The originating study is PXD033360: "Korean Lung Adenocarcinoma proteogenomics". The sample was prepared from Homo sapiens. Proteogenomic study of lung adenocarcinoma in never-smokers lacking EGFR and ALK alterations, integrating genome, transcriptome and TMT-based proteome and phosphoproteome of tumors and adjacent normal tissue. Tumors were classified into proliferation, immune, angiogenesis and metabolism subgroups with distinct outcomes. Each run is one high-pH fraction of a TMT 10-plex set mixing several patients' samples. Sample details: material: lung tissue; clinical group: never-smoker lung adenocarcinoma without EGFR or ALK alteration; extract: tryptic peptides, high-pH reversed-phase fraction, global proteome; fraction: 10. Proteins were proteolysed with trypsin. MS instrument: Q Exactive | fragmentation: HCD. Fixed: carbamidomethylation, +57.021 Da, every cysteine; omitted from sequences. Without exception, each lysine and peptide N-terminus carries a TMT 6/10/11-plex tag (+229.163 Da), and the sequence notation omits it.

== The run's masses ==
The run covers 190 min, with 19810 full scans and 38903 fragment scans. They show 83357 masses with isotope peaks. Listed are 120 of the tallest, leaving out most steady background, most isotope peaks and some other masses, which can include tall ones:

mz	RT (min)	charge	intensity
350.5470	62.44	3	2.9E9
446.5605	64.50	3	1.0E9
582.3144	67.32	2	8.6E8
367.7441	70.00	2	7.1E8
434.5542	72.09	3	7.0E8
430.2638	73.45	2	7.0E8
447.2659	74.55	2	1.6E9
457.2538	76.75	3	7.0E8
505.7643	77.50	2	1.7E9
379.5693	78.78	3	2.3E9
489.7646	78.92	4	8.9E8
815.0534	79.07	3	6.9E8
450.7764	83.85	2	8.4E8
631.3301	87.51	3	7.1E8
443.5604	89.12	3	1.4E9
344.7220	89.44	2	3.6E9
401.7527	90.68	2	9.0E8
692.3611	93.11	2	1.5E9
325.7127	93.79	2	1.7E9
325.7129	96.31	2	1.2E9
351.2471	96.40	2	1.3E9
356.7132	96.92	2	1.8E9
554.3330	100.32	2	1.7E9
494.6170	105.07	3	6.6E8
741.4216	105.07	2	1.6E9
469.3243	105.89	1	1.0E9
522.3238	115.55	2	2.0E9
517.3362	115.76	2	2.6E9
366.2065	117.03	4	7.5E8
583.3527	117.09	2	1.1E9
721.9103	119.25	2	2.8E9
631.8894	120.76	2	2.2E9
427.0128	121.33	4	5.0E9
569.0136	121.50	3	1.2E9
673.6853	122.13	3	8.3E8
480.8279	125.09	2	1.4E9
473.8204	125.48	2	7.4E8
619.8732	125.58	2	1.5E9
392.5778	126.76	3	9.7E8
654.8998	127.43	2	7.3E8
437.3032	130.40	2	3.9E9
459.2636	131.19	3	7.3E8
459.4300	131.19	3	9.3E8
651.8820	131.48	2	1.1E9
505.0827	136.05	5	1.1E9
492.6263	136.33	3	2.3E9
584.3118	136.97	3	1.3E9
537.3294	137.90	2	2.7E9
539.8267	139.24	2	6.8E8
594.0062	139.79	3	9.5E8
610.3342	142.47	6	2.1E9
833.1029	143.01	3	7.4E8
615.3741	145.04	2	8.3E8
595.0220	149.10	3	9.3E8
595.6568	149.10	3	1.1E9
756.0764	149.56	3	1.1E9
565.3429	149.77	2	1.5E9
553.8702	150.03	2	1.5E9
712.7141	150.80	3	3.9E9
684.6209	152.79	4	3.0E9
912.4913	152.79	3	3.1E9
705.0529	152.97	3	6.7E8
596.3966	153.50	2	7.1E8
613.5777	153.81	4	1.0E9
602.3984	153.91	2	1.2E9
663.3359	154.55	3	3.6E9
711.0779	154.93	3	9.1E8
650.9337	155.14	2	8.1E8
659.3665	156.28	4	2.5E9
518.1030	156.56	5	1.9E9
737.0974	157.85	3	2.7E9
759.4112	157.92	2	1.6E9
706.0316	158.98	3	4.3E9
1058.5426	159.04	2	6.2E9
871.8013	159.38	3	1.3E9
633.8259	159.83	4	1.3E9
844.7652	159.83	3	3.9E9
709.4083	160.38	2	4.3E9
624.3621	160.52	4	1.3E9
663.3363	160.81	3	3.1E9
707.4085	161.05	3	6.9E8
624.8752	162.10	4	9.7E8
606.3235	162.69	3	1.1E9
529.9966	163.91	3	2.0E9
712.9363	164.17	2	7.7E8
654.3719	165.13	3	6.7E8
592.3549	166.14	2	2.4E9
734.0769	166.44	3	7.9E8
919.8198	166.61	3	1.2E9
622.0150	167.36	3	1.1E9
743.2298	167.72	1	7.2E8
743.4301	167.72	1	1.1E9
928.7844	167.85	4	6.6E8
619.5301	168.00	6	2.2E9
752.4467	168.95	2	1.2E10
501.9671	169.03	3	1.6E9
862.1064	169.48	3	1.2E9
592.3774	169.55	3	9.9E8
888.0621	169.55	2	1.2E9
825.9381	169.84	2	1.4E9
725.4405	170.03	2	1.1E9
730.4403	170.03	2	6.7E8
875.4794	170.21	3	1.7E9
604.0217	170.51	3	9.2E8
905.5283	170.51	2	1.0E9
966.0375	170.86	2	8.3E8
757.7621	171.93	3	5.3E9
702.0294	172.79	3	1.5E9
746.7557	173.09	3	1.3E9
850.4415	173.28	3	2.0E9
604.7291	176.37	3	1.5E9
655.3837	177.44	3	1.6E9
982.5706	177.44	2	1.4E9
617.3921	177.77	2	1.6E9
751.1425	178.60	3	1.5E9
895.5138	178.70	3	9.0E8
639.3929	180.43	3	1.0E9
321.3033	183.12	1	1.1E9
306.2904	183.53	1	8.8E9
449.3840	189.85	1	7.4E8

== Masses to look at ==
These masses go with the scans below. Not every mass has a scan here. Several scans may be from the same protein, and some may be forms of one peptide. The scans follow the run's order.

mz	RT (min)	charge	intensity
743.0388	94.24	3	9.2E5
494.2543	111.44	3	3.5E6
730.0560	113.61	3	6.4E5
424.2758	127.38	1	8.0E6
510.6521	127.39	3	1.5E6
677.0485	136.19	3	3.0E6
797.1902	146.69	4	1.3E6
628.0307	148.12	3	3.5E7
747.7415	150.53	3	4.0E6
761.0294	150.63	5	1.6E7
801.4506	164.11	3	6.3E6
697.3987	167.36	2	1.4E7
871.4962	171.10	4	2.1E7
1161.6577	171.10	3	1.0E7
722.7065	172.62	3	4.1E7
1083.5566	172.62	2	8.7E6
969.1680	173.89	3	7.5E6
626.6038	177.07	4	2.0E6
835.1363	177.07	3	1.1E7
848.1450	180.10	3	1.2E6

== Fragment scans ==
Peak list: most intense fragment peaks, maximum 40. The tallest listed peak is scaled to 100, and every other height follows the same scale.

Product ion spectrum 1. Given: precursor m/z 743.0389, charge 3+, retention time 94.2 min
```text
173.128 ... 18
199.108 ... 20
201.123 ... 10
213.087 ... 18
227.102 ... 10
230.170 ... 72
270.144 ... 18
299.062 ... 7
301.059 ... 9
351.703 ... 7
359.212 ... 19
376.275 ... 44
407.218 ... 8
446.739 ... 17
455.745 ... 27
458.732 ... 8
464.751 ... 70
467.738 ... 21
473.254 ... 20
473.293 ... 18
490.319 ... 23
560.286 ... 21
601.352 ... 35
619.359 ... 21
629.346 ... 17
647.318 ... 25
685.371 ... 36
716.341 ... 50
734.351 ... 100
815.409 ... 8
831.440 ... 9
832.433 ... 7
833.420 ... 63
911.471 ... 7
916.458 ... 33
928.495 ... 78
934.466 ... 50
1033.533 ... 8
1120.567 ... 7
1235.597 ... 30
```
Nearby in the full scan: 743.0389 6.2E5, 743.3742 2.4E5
Candidate sequences:
* ENSSSVTVSDPEM(ox)ENK	0.80
* ENSSSVTVSDP(ox)EMENK	0.10
The fragments leave the site open.
Protein: UBAP1-MVB12-associated (UMA)-domain containing protein 1 (UMAD1, C9J7I0)
Labelled peaks (best match): 173.128 (int(VT-CO)), 199.108 (int(PE-CO)), 201.123 (int(VT)), 213.087 (int(DP)), 227.102 (int(PE)), 230.170 (whole tag), 359.212 (b1), 376.275 (y1), 473.254 (b2), 473.293 (y2-NH3), 490.319 (y2), 560.286 (b3), 601.352 (y3-H2O), 619.359 (y3), 647.318 (b4), 716.341 (b5-H2O), 734.351 (b5), 815.409 (b6-H2O), 831.440 (y5-CH4SO), 833.420 (b6), 916.458 (b7-H2O), 928.495 (y6-CH4SO), 934.466 (b7), 1033.533 (b8), 1120.567 (b9), 1235.597 (b10)

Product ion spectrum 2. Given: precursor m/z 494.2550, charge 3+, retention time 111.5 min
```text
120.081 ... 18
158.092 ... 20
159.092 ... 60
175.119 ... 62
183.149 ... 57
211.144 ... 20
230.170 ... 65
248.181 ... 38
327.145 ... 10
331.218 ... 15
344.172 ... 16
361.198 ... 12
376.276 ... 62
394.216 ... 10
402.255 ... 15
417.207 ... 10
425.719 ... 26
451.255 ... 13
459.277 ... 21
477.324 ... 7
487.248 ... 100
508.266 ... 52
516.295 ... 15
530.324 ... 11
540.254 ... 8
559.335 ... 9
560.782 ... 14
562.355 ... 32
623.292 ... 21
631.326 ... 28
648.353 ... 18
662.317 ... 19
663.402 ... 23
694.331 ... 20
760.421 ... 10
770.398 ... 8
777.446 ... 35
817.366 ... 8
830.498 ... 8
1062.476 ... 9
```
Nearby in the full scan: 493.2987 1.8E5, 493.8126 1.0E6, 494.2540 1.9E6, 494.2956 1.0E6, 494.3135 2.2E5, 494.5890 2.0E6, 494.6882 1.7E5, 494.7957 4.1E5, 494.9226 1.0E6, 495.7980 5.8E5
Candidate sequences:
* TAGGDRADFWR	0.99
Protein: Tight junction protein 1 (TJP1, Q07157)
Labelled peaks: 120.081 (imm. F), 158.092 (y1-NH3), 159.092 (imm. W), 175.119 (y1), 230.170 (whole tag), 331.218 (b1), 344.172 (y2-NH3), 361.198 (y2), 394.216 (b6²⁺), 402.255 (b2), 417.207 (y6-NH3²⁺), 425.719 (y6²⁺), 459.277 (b3), 487.248 (b8²⁺), 508.266 (y3), 516.295 (b4), 540.254 (y9²⁺), 560.782 (b9²⁺), 623.292 (y4), 631.326 (b5), 694.331 (y5), 770.398 (b6-NH3), 1062.476 (y9-NH3)

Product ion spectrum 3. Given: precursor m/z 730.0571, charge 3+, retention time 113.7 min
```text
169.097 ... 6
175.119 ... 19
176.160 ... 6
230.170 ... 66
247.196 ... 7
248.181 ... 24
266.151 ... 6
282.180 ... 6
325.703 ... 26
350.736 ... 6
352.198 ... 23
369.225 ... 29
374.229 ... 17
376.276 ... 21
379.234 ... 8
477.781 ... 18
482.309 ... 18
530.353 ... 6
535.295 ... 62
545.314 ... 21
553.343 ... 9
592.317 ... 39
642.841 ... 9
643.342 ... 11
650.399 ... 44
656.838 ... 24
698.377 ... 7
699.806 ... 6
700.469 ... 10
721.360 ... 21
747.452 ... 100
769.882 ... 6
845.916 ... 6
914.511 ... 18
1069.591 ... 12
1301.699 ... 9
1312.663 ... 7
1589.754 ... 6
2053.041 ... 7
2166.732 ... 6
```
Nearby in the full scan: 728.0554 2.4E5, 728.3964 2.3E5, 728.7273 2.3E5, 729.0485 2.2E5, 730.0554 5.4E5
Candidate sequences:
* RQTLPEDNEEPPALPPR	0.99
Protein: Hematopoietic lineage cell-specific protein (HCLS1, P14317)
Labelled peaks: 169.097 (int(PA)), 175.119 (y1), 230.170 (whole tag), 266.151 (int(PPA)), 282.180 (int(PAL)), 325.703 (y6²⁺), 352.198 (y3-NH3), 369.225 (y3), 374.229 (y7²⁺), 379.234 (int(PPAL)), 477.781 (b6²⁺), 482.309 (y4), 535.295 (b7²⁺), 553.343 (y5), 592.317 (b8²⁺), 650.399 (y6), 656.838 (b9²⁺), 721.360 (b10²⁺), 747.452 (y7), 769.882 (b11²⁺), 1069.591 (b7), 1312.663 (b9)

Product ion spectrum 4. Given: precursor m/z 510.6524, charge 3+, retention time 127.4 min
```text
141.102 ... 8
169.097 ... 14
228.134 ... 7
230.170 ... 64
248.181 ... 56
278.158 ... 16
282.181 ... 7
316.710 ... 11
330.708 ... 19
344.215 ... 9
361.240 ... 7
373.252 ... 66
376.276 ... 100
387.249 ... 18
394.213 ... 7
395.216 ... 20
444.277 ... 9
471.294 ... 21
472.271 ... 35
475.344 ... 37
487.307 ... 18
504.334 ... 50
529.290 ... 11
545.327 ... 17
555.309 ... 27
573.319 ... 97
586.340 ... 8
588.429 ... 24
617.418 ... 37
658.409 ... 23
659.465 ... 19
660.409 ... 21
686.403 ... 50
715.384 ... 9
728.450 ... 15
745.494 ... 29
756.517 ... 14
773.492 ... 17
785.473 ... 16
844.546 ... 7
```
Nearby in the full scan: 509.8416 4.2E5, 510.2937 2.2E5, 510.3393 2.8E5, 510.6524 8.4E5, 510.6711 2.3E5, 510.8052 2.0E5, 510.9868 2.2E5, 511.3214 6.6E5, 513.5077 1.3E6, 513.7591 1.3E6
Candidate sequences:
* GGQTIVQLQK	0.99
Protein: RNA-binding protein Nova-2 (NOVA2, Q9UNW9) (or a close relative)
Labelled peaks: 228.134 (int(VQ)), 230.170 (whole tag), 344.215 (b2), 376.276 (y1), 444.277 (a3), 472.271 (b3), 487.307 (y2-NH3), 504.334 (y2), 545.327 (a4), 555.309 (b4-H2O), 573.319 (b4), 617.418 (y3), 658.409 (a5), 686.403 (b5), 728.450 (y4-NH3), 785.473 (b6), 844.546 (y5)

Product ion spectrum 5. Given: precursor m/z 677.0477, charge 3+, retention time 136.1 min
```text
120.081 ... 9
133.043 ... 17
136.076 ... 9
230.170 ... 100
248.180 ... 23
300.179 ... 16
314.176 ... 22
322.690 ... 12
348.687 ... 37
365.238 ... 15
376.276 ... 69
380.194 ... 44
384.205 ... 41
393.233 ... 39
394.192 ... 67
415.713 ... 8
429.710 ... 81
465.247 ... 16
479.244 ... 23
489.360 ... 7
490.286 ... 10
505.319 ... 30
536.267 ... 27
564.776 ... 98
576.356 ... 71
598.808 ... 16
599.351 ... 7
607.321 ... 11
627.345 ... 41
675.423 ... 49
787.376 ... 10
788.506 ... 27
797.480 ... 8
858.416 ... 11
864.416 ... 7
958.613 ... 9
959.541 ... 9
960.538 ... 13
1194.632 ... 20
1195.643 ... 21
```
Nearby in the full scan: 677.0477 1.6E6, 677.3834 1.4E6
Candidate sequences:
* YPHCAVNGLLVAEK	0.99
Protein: ER membrane protein complex subunit 8 (EMC8, O43402)
Labelled peaks: 133.043 (imm. C(cam)), 136.076 (imm. Y), 230.170 (whole tag), 314.176 (b3²⁺), 365.238 (a1), 376.276 (y1), 393.233 (b1), 394.192 (b4²⁺), 429.710 (b5²⁺), 479.244 (b6²⁺), 490.286 (b2), 505.319 (y2), 536.267 (b7²⁺), 564.776 (b8²⁺), 576.356 (y3), 599.351 (a3), 627.345 (b3), 675.423 (y4), 787.376 (b4), 788.506 (y5), 858.416 (b5), 958.613 (y7)

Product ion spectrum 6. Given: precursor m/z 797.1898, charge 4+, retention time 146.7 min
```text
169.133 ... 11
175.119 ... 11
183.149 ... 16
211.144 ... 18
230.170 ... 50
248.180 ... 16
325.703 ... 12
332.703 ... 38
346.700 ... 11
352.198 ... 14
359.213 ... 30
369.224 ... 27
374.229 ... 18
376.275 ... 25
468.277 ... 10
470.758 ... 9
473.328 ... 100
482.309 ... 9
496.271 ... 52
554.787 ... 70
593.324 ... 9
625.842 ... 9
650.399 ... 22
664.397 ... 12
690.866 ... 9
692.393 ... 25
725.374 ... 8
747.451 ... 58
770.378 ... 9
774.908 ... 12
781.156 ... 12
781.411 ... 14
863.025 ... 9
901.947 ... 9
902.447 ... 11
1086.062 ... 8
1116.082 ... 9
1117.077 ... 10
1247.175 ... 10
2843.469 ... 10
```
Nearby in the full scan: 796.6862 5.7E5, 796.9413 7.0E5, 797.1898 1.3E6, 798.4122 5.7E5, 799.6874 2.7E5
Candidate sequences:
* EHPVPLLPIRQTLPEDNEEPPALPPR selected as M+2	0.75
* EHPVPLLPIRQ(deam)TLPEDNEEPPALPPR selected as M+1	0.10
* none of these	0.15
The 1 Da shift has two readings: isotope or deamidation.
Protein: Hematopoietic lineage cell-specific protein (HCLS1, P14317)
Labelled peaks (best match): 175.119 (y1), 230.170 (whole tag), 325.703 (y6²⁺), 346.700 (b4²⁺), 352.198 (y3-NH3), 359.213 (b1), 369.224 (y3), 374.229 (y7²⁺), 468.277 (a2), 482.309 (y4), 496.271 (b2), 593.324 (b3), 650.399 (y6), 664.397 (a4), 692.393 (b4), 747.451 (y7), 901.947 (y16²⁺), 902.447 (y16²⁺ iso1)

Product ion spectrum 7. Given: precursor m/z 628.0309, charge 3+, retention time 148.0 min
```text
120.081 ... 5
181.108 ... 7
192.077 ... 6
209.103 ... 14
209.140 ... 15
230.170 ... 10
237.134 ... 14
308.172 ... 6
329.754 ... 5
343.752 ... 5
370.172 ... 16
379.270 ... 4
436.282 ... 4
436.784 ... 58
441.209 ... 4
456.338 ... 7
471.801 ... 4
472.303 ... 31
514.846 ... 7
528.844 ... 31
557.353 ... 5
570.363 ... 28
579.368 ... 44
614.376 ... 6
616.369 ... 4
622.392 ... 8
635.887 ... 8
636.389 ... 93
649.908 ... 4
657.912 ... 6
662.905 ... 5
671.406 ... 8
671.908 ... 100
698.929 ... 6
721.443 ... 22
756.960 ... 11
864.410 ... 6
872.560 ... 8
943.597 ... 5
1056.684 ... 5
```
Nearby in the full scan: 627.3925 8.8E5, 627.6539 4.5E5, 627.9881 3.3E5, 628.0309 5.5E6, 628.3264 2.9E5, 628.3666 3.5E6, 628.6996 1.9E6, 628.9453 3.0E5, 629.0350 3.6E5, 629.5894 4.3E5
Candidate sequences:
* KVADALTNAVAHVD	0.99
Protein: Hemoglobin subunit alpha (HBA1, P69905) (or a close relative)
Labelled peaks: 181.108 (int(AH-CO)), 209.103 (int(AH)), 209.140 (int(HV-CO)), 230.170 (whole tag), 237.134 (int(HV)), 308.172 (int(VAH)), 343.752 (b2²⁺), 370.172 (y3), 379.270 (b3²⁺), 436.784 (b4²⁺), 441.209 (y4), 472.303 (b5²⁺), 528.844 (b6²⁺), 570.363 (b7-H2O²⁺), 579.368 (b7²⁺), 636.389 (b8²⁺), 662.905 (b9-H2O²⁺), 671.908 (b9²⁺), 721.443 (b10²⁺), 756.960 (b11²⁺), 872.560 (b4), 943.597 (b5), 1056.684 (b6)

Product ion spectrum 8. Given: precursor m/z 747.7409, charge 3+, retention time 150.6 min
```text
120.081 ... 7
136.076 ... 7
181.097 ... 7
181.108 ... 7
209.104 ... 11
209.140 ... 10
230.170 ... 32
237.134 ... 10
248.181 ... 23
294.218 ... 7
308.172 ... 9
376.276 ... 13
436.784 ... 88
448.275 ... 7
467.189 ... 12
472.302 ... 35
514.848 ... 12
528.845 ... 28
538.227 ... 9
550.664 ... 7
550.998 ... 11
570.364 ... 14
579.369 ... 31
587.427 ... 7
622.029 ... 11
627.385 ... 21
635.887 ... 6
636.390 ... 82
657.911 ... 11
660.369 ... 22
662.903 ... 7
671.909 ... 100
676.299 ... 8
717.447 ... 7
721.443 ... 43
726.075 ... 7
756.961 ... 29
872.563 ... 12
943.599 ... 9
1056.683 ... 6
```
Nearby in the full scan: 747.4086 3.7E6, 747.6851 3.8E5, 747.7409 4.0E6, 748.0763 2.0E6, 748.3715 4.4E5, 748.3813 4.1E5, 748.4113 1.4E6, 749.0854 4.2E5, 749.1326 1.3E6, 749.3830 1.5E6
Compared with scan 7, this peptide measures about 359.13 Da heavier. Shared peaks include scan 7's b5²⁺, b6, b6²⁺, b7²⁺, b8²⁺, b9²⁺, b10²⁺ and b11²⁺.
Candidate sequences:
* KVADALTNAVAHVDDM(ox)P	0.75
* KVADALTNAVAHVDDMP(ox)	0.10
The fragments leave the site open.
Protein: Hemoglobin subunit alpha (HBA1, P69905) (or a close relative)
Labelled peaks (best match): 181.108 (int(AH-CO)), 209.104 (int(AH)), 209.140 (int(HV-CO)), 230.170 (whole tag), 237.134 (int(HV)), 294.218 (b1²⁺), 308.172 (int(VAH)), 436.784 (b4²⁺), 467.189 (int(HVDD)), 472.302 (b5²⁺), 528.845 (b6²⁺), 570.364 (b7-H2O²⁺), 579.369 (b7²⁺), 587.427 (b1), 627.385 (b8-H2O²⁺), 636.390 (b8²⁺), 662.903 (b9-H2O²⁺), 671.909 (b9²⁺), 721.443 (b10²⁺), 756.961 (b11²⁺), 872.563 (b4), 943.599 (b5), 1056.683 (b6)

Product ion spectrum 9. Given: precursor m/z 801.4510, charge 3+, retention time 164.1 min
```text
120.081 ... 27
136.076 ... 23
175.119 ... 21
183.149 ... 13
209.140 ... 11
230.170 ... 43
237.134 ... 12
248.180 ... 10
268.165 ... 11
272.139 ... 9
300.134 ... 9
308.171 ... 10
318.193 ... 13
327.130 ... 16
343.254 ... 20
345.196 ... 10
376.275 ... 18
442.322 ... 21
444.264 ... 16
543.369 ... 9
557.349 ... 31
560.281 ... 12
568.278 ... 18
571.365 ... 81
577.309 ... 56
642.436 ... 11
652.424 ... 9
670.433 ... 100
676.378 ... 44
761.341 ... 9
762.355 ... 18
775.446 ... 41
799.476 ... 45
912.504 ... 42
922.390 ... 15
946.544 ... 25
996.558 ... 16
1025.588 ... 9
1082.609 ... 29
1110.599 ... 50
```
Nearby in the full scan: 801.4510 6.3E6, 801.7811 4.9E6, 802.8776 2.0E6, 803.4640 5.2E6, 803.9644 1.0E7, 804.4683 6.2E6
Candidate sequences:
* LVEVPNDGGPLGIHVVPFSAR	0.99
Protein: Partitioning defective 3 homolog (PARD3, Q8TEW0)
Labelled peaks: 120.081 (imm. F), 175.119 (y1), 209.140 (int(HV-CO)), 230.170 (whole tag), 237.134 (int(HV)), 268.165 (int(GPL)), 308.171 (int(GIH)), 327.130 (int(PND)), 343.254 (b1), 442.322 (b2), 543.369 (a3), 560.281 (y5-NH3), 571.365 (b3), 577.309 (y5), 642.436 (a4), 652.424 (b4-H2O), 670.433 (b4), 676.378 (y6), 775.446 (y7), 912.504 (y8), 996.558 (b7), 1025.588 (y9), 1082.609 (y10), 1110.599 (b9)

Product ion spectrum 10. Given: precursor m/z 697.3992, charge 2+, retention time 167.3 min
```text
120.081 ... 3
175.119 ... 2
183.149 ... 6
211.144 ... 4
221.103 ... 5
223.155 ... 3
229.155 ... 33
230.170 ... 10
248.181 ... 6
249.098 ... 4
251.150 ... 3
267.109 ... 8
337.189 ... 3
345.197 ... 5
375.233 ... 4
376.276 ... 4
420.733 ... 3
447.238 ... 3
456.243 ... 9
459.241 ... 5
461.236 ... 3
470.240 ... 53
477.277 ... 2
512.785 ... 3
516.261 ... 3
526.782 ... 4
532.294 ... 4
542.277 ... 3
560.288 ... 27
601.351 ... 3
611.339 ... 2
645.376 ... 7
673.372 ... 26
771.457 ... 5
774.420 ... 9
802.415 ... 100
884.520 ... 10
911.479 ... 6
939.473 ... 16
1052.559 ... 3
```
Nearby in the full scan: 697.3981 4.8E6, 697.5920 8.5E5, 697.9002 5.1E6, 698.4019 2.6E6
Candidate sequences:
* DNTIEHLLPL	0.99
Protein: Serine/threonine-protein phosphatase 2A 65 kDa regulatory subunit A alpha isoform (PPP2R1A, P30153)
Labelled peaks: 211.144 (y2-H2O), 223.155 (int(HL-CO)), 229.155 (y2), 230.170 (whole tag), 249.098 (int(EH-H2O)), 251.150 (int(HL)), 267.109 (int(EH)), 345.197 (b1), 459.241 (b2), 461.236 (b6-H2O²⁺), 470.240 (b6²⁺), 526.782 (b7²⁺), 532.294 (a3), 542.277 (b3-H2O), 560.288 (b3), 645.376 (a4), 673.372 (b4), 774.420 (a5), 802.415 (b5), 911.479 (a6), 939.473 (b6), 1052.559 (b7)

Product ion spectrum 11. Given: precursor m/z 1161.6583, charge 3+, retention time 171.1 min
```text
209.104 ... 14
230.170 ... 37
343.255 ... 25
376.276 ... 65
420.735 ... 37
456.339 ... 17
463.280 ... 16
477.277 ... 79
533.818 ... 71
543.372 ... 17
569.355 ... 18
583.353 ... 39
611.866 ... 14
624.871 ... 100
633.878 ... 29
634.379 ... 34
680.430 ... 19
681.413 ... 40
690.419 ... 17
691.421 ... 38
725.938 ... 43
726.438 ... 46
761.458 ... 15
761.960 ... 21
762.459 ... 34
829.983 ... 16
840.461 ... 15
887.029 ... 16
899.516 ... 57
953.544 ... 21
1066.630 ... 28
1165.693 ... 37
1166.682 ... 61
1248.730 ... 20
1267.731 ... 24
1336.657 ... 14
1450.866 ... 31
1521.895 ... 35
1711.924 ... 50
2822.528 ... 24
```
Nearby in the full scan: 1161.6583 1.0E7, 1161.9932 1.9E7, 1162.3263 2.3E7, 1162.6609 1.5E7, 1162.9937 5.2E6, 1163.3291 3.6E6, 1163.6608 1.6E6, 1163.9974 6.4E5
Candidate sequences:
* LLSHCLLVTLAAHLPAEFTPAVHASLDK	0.99
Protein: Hemoglobin subunit alpha (HBA1, P69905) (or a close relative)
Labelled peaks: 209.104 (int(AH)), 230.170 (whole tag), 343.255 (b1), 376.276 (y1), 420.735 (b5²⁺), 456.339 (b2), 477.277 (b6²⁺), 533.818 (b7²⁺), 543.372 (b3), 583.353 (b8²⁺), 624.871 (b9-H2O²⁺), 633.878 (b9²⁺), 634.379 (b9²⁺ iso1), 680.430 (b4), 681.413 (b10-H2O²⁺), 690.419 (b10²⁺), 691.421 (y4), 725.938 (b11²⁺), 726.438 (b11²⁺ iso1), 761.458 (b12²⁺), 761.960 (b12²⁺ iso1), 762.459 (y5), 829.983 (b13²⁺), 840.461 (b5), 899.516 (y6), 953.544 (b6), 1066.630 (b7), 1165.693 (b8), 1166.682 (y9), 1248.730 (b9-H2O), 1267.731 (y10), 1450.866 (b11), 1521.895 (b12), 1711.924 (y14)

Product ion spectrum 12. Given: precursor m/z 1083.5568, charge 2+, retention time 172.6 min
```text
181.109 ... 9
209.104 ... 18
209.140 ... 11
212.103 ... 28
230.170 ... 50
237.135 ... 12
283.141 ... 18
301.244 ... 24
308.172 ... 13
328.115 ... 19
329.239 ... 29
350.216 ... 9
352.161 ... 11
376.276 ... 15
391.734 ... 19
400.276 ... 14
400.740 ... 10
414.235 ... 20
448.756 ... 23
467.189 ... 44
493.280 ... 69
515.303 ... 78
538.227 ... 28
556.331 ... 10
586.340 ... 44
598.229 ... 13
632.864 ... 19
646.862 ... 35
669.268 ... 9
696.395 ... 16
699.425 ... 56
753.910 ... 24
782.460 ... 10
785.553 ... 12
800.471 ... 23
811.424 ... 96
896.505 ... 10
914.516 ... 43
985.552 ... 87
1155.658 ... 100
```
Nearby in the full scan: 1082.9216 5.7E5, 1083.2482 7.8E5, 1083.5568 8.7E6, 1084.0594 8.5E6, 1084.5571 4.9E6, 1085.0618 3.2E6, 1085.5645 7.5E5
Candidate sequences:
* VADALTNAVAHVDDMPNAL	0.99
Protein: Hemoglobin subunit alpha (HBA1, P69905) (or a close relative)
Labelled peaks: 181.109 (int(AH-CO)), 209.104 (int(AH)), 209.140 (int(HV-CO)), 212.103 (int(PN)), 230.170 (whole tag), 237.135 (int(HV)), 283.141 (int(PNA)), 301.244 (a1), 308.172 (int(VAH)), 329.239 (b1), 352.161 (int(HVD)), 400.276 (b2), 414.235 (y4), 467.189 (int(HVDD)), 515.303 (b3), 586.340 (b4), 646.862 (b11²⁺), 696.395 (b12²⁺), 699.425 (b5), 753.910 (b13²⁺), 782.460 (b6-H2O), 800.471 (b6), 811.424 (b14²⁺), 896.505 (b7-H2O), 914.516 (b7), 985.552 (b8), 1155.658 (b10)

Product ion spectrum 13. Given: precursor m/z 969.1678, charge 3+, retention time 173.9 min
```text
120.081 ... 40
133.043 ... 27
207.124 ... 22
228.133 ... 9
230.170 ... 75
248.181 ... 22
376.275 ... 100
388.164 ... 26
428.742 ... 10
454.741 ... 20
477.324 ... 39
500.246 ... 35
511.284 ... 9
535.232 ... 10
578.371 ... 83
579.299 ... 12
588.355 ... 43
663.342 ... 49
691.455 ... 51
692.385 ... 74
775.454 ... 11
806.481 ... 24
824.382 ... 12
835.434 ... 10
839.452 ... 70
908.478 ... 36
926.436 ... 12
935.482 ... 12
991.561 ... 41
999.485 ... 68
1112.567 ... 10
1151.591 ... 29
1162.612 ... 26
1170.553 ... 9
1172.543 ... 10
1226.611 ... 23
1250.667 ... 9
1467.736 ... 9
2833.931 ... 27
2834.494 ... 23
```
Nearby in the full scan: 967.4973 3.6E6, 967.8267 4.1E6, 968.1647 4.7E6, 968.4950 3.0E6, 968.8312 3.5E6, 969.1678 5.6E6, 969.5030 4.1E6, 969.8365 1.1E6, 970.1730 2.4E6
Candidate sequences:
* M(ox)TTLFCINVLSEVCGQDITTK selected as M+1	0.99
Protein: Serine/threonine-protein phosphatase 2A 65 kDa regulatory subunit A alpha isoform (PPP2R1A, P30153)
Labelled peaks: 120.081 (imm. F), 133.043 (imm. C(cam)), 228.133 (int(IN)), 230.170 (whole tag), 376.275 (y1), 388.164 (int(CIN)), 477.324 (y2), 535.232 (int(FCIN)), 578.371 (y3), 579.299 (b3), 691.455 (y4), 692.385 (b4), 775.454 (b5-CH4SO), 806.481 (y5), 839.452 (b5), 935.482 (b6-CH4SO), 991.561 (y7), 999.485 (b6), 1112.567 (b7), 1151.591 (y8), 1162.612 (b8-CH4SO), 1226.611 (b8), 1250.667 (y9)

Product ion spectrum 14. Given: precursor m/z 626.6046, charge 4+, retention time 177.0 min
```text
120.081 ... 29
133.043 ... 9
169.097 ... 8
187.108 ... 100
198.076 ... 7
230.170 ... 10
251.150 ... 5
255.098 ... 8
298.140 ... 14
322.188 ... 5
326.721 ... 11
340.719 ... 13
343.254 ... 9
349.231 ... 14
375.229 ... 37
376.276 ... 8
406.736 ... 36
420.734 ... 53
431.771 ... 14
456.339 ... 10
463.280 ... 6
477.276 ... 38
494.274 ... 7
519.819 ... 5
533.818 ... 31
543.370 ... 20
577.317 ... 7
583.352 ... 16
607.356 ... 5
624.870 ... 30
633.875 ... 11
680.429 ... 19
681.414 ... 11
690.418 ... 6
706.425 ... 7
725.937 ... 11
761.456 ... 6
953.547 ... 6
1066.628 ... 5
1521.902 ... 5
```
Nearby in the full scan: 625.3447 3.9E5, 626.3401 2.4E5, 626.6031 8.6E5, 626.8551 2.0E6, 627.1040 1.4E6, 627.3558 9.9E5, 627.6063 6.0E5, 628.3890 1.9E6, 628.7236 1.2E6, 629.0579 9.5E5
Against scan 11, this peptide measures about 979.56 Da lighter. Recurring here: scan 11's b7, b7²⁺, b8²⁺, b9²⁺, b10²⁺, b11²⁺, b12 and b12²⁺.
Candidate sequences:
* LLSHCLLVTLAAHLPAEFTPA	0.99
Protein: Hemoglobin subunit alpha (HBA1, P69905) (or a close relative)
Labelled peaks: 120.081 (imm. F), 133.043 (imm. C(cam)), 169.097 (y2-H2O), 187.108 (y2), 230.170 (whole tag), 251.150 (int(HL)), 298.140 (int(PAE)), 322.188 (int(AHL)), 340.719 (b4²⁺), 343.254 (b1), 420.734 (b5²⁺), 456.339 (b2), 477.276 (b6²⁺), 533.818 (b7²⁺), 543.370 (b3), 583.352 (b8²⁺), 624.870 (b9-H2O²⁺), 633.875 (b9²⁺), 680.429 (b4), 681.414 (b10-H2O²⁺), 690.418 (b10²⁺), 725.937 (b11²⁺), 761.456 (b12²⁺), 953.547 (b6), 1066.628 (b7), 1521.902 (b12)

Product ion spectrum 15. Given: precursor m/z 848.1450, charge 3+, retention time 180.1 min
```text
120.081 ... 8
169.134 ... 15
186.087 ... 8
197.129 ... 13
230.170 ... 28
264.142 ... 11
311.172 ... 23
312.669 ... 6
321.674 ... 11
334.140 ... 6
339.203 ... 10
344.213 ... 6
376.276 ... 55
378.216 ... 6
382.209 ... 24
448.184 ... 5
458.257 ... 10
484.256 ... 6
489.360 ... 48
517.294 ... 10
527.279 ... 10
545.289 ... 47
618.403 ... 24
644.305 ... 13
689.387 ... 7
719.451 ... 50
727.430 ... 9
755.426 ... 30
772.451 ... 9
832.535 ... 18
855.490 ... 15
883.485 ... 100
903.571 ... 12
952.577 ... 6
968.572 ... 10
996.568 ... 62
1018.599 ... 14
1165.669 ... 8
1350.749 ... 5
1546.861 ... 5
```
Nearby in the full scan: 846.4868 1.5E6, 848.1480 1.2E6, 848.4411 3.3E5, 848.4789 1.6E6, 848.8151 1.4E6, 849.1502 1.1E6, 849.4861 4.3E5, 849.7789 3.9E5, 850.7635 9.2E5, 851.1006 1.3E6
Candidate sequences:
* NNSPLQIPVNAFDALTELK	0.99
Protein: Toll-like receptor 7 (TLR7, Q9NYK1)
Labelled peaks: 120.081 (imm. F), 169.134 (int(PV-CO)), 186.087 (int(NA)), 197.129 (int(PV)), 230.170 (whole tag), 311.172 (int(PVN)), 334.140 (int(AFD)), 339.203 (int(PLQ)), 344.213 (b1), 376.276 (y1), 382.209 (int(PVNA)), 448.184 (int(NAFD)), 458.257 (b2), 489.360 (y2), 517.294 (a3), 527.279 (b3-H2O), 545.289 (b3), 618.403 (y3), 644.305 (int(PVNAFD)), 719.451 (y4), 727.430 (a5), 755.426 (b5), 832.535 (y5), 855.490 (a6), 883.485 (b6), 903.571 (y6), 968.572 (a7), 996.568 (b7), 1018.599 (y7), 1165.669 (y8), 1350.749 (y10), 1546.861 (y12)

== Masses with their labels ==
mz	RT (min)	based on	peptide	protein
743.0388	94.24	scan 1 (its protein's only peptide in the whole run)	ENSSSVTVSDPEM(ox)ENK (site uncertain)	UMAD1 (rests on one peptide)
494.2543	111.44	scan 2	TAGGDRADFWR	TJP1
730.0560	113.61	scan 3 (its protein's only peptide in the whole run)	RQTLPEDNEEPPALPPR	HCLS1 (rests on one peptide)
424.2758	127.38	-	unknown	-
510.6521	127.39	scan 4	GGQTIVQLQK	NOVA2 (or a close relative)
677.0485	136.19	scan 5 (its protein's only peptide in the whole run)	YPHCAVNGLLVAEK	EMC8 (rests on one peptide)
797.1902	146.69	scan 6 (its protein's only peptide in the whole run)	EHPVPLLPIRQTLPEDNEEPPALPPR selected as M+2 (uncertain)	HCLS1 (rests on one peptide)
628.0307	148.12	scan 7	KVADALTNAVAHVD	HBA1 (or a close relative)
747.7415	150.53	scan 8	KVADALTNAVAHVDDM(ox)P (site uncertain)	HBA1 (or a close relative)
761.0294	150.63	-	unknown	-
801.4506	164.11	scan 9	LVEVPNDGGPLGIHVVPFSAR	PARD3
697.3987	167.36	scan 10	DNTIEHLLPL	PPP2R1A
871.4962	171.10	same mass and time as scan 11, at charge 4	LLSHCLLVTLAAHLPAEFTPAVHASLDK	HBA1 (or a close relative)
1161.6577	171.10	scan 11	LLSHCLLVTLAAHLPAEFTPAVHASLDK	HBA1 (or a close relative)
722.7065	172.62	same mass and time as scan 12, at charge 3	VADALTNAVAHVDDMPNAL	HBA1 (or a close relative)
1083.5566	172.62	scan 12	VADALTNAVAHVDDMPNAL	HBA1 (or a close relative)
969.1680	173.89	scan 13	M(ox)TTLFCINVLSEVCGQDITTK selected as M+1	PPP2R1A
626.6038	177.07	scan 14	LLSHCLLVTLAAHLPAEFTPA	HBA1 (or a close relative)
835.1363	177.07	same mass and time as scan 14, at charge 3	LLSHCLLVTLAAHLPAEFTPA	HBA1 (or a close relative)
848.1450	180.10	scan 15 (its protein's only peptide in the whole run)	NNSPLQIPVNAFDALTELK	TLR7 (rests on one peptide)

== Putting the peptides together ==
- Scans 3 and 6: 2 peptides of Hematopoietic lineage cell-specific protein (HCLS1, P14317). These scans cover residues 322-347 of its 486 residues.
- Scans 7, 8, 11, 12 and 14: 5 peptides of Hemoglobin subunit alpha (HBA1, P69905). These scans cover residues 62-81 and 101-128 of its 142 residues.
- Scans 10 and 13: 2 peptides of Serine/threonine-protein phosphatase 2A 65 kDa regulatory subunit A alpha isoform (PPP2R1A, P30153). These scans cover residues 359-368 and 499-519 of its 589 residues.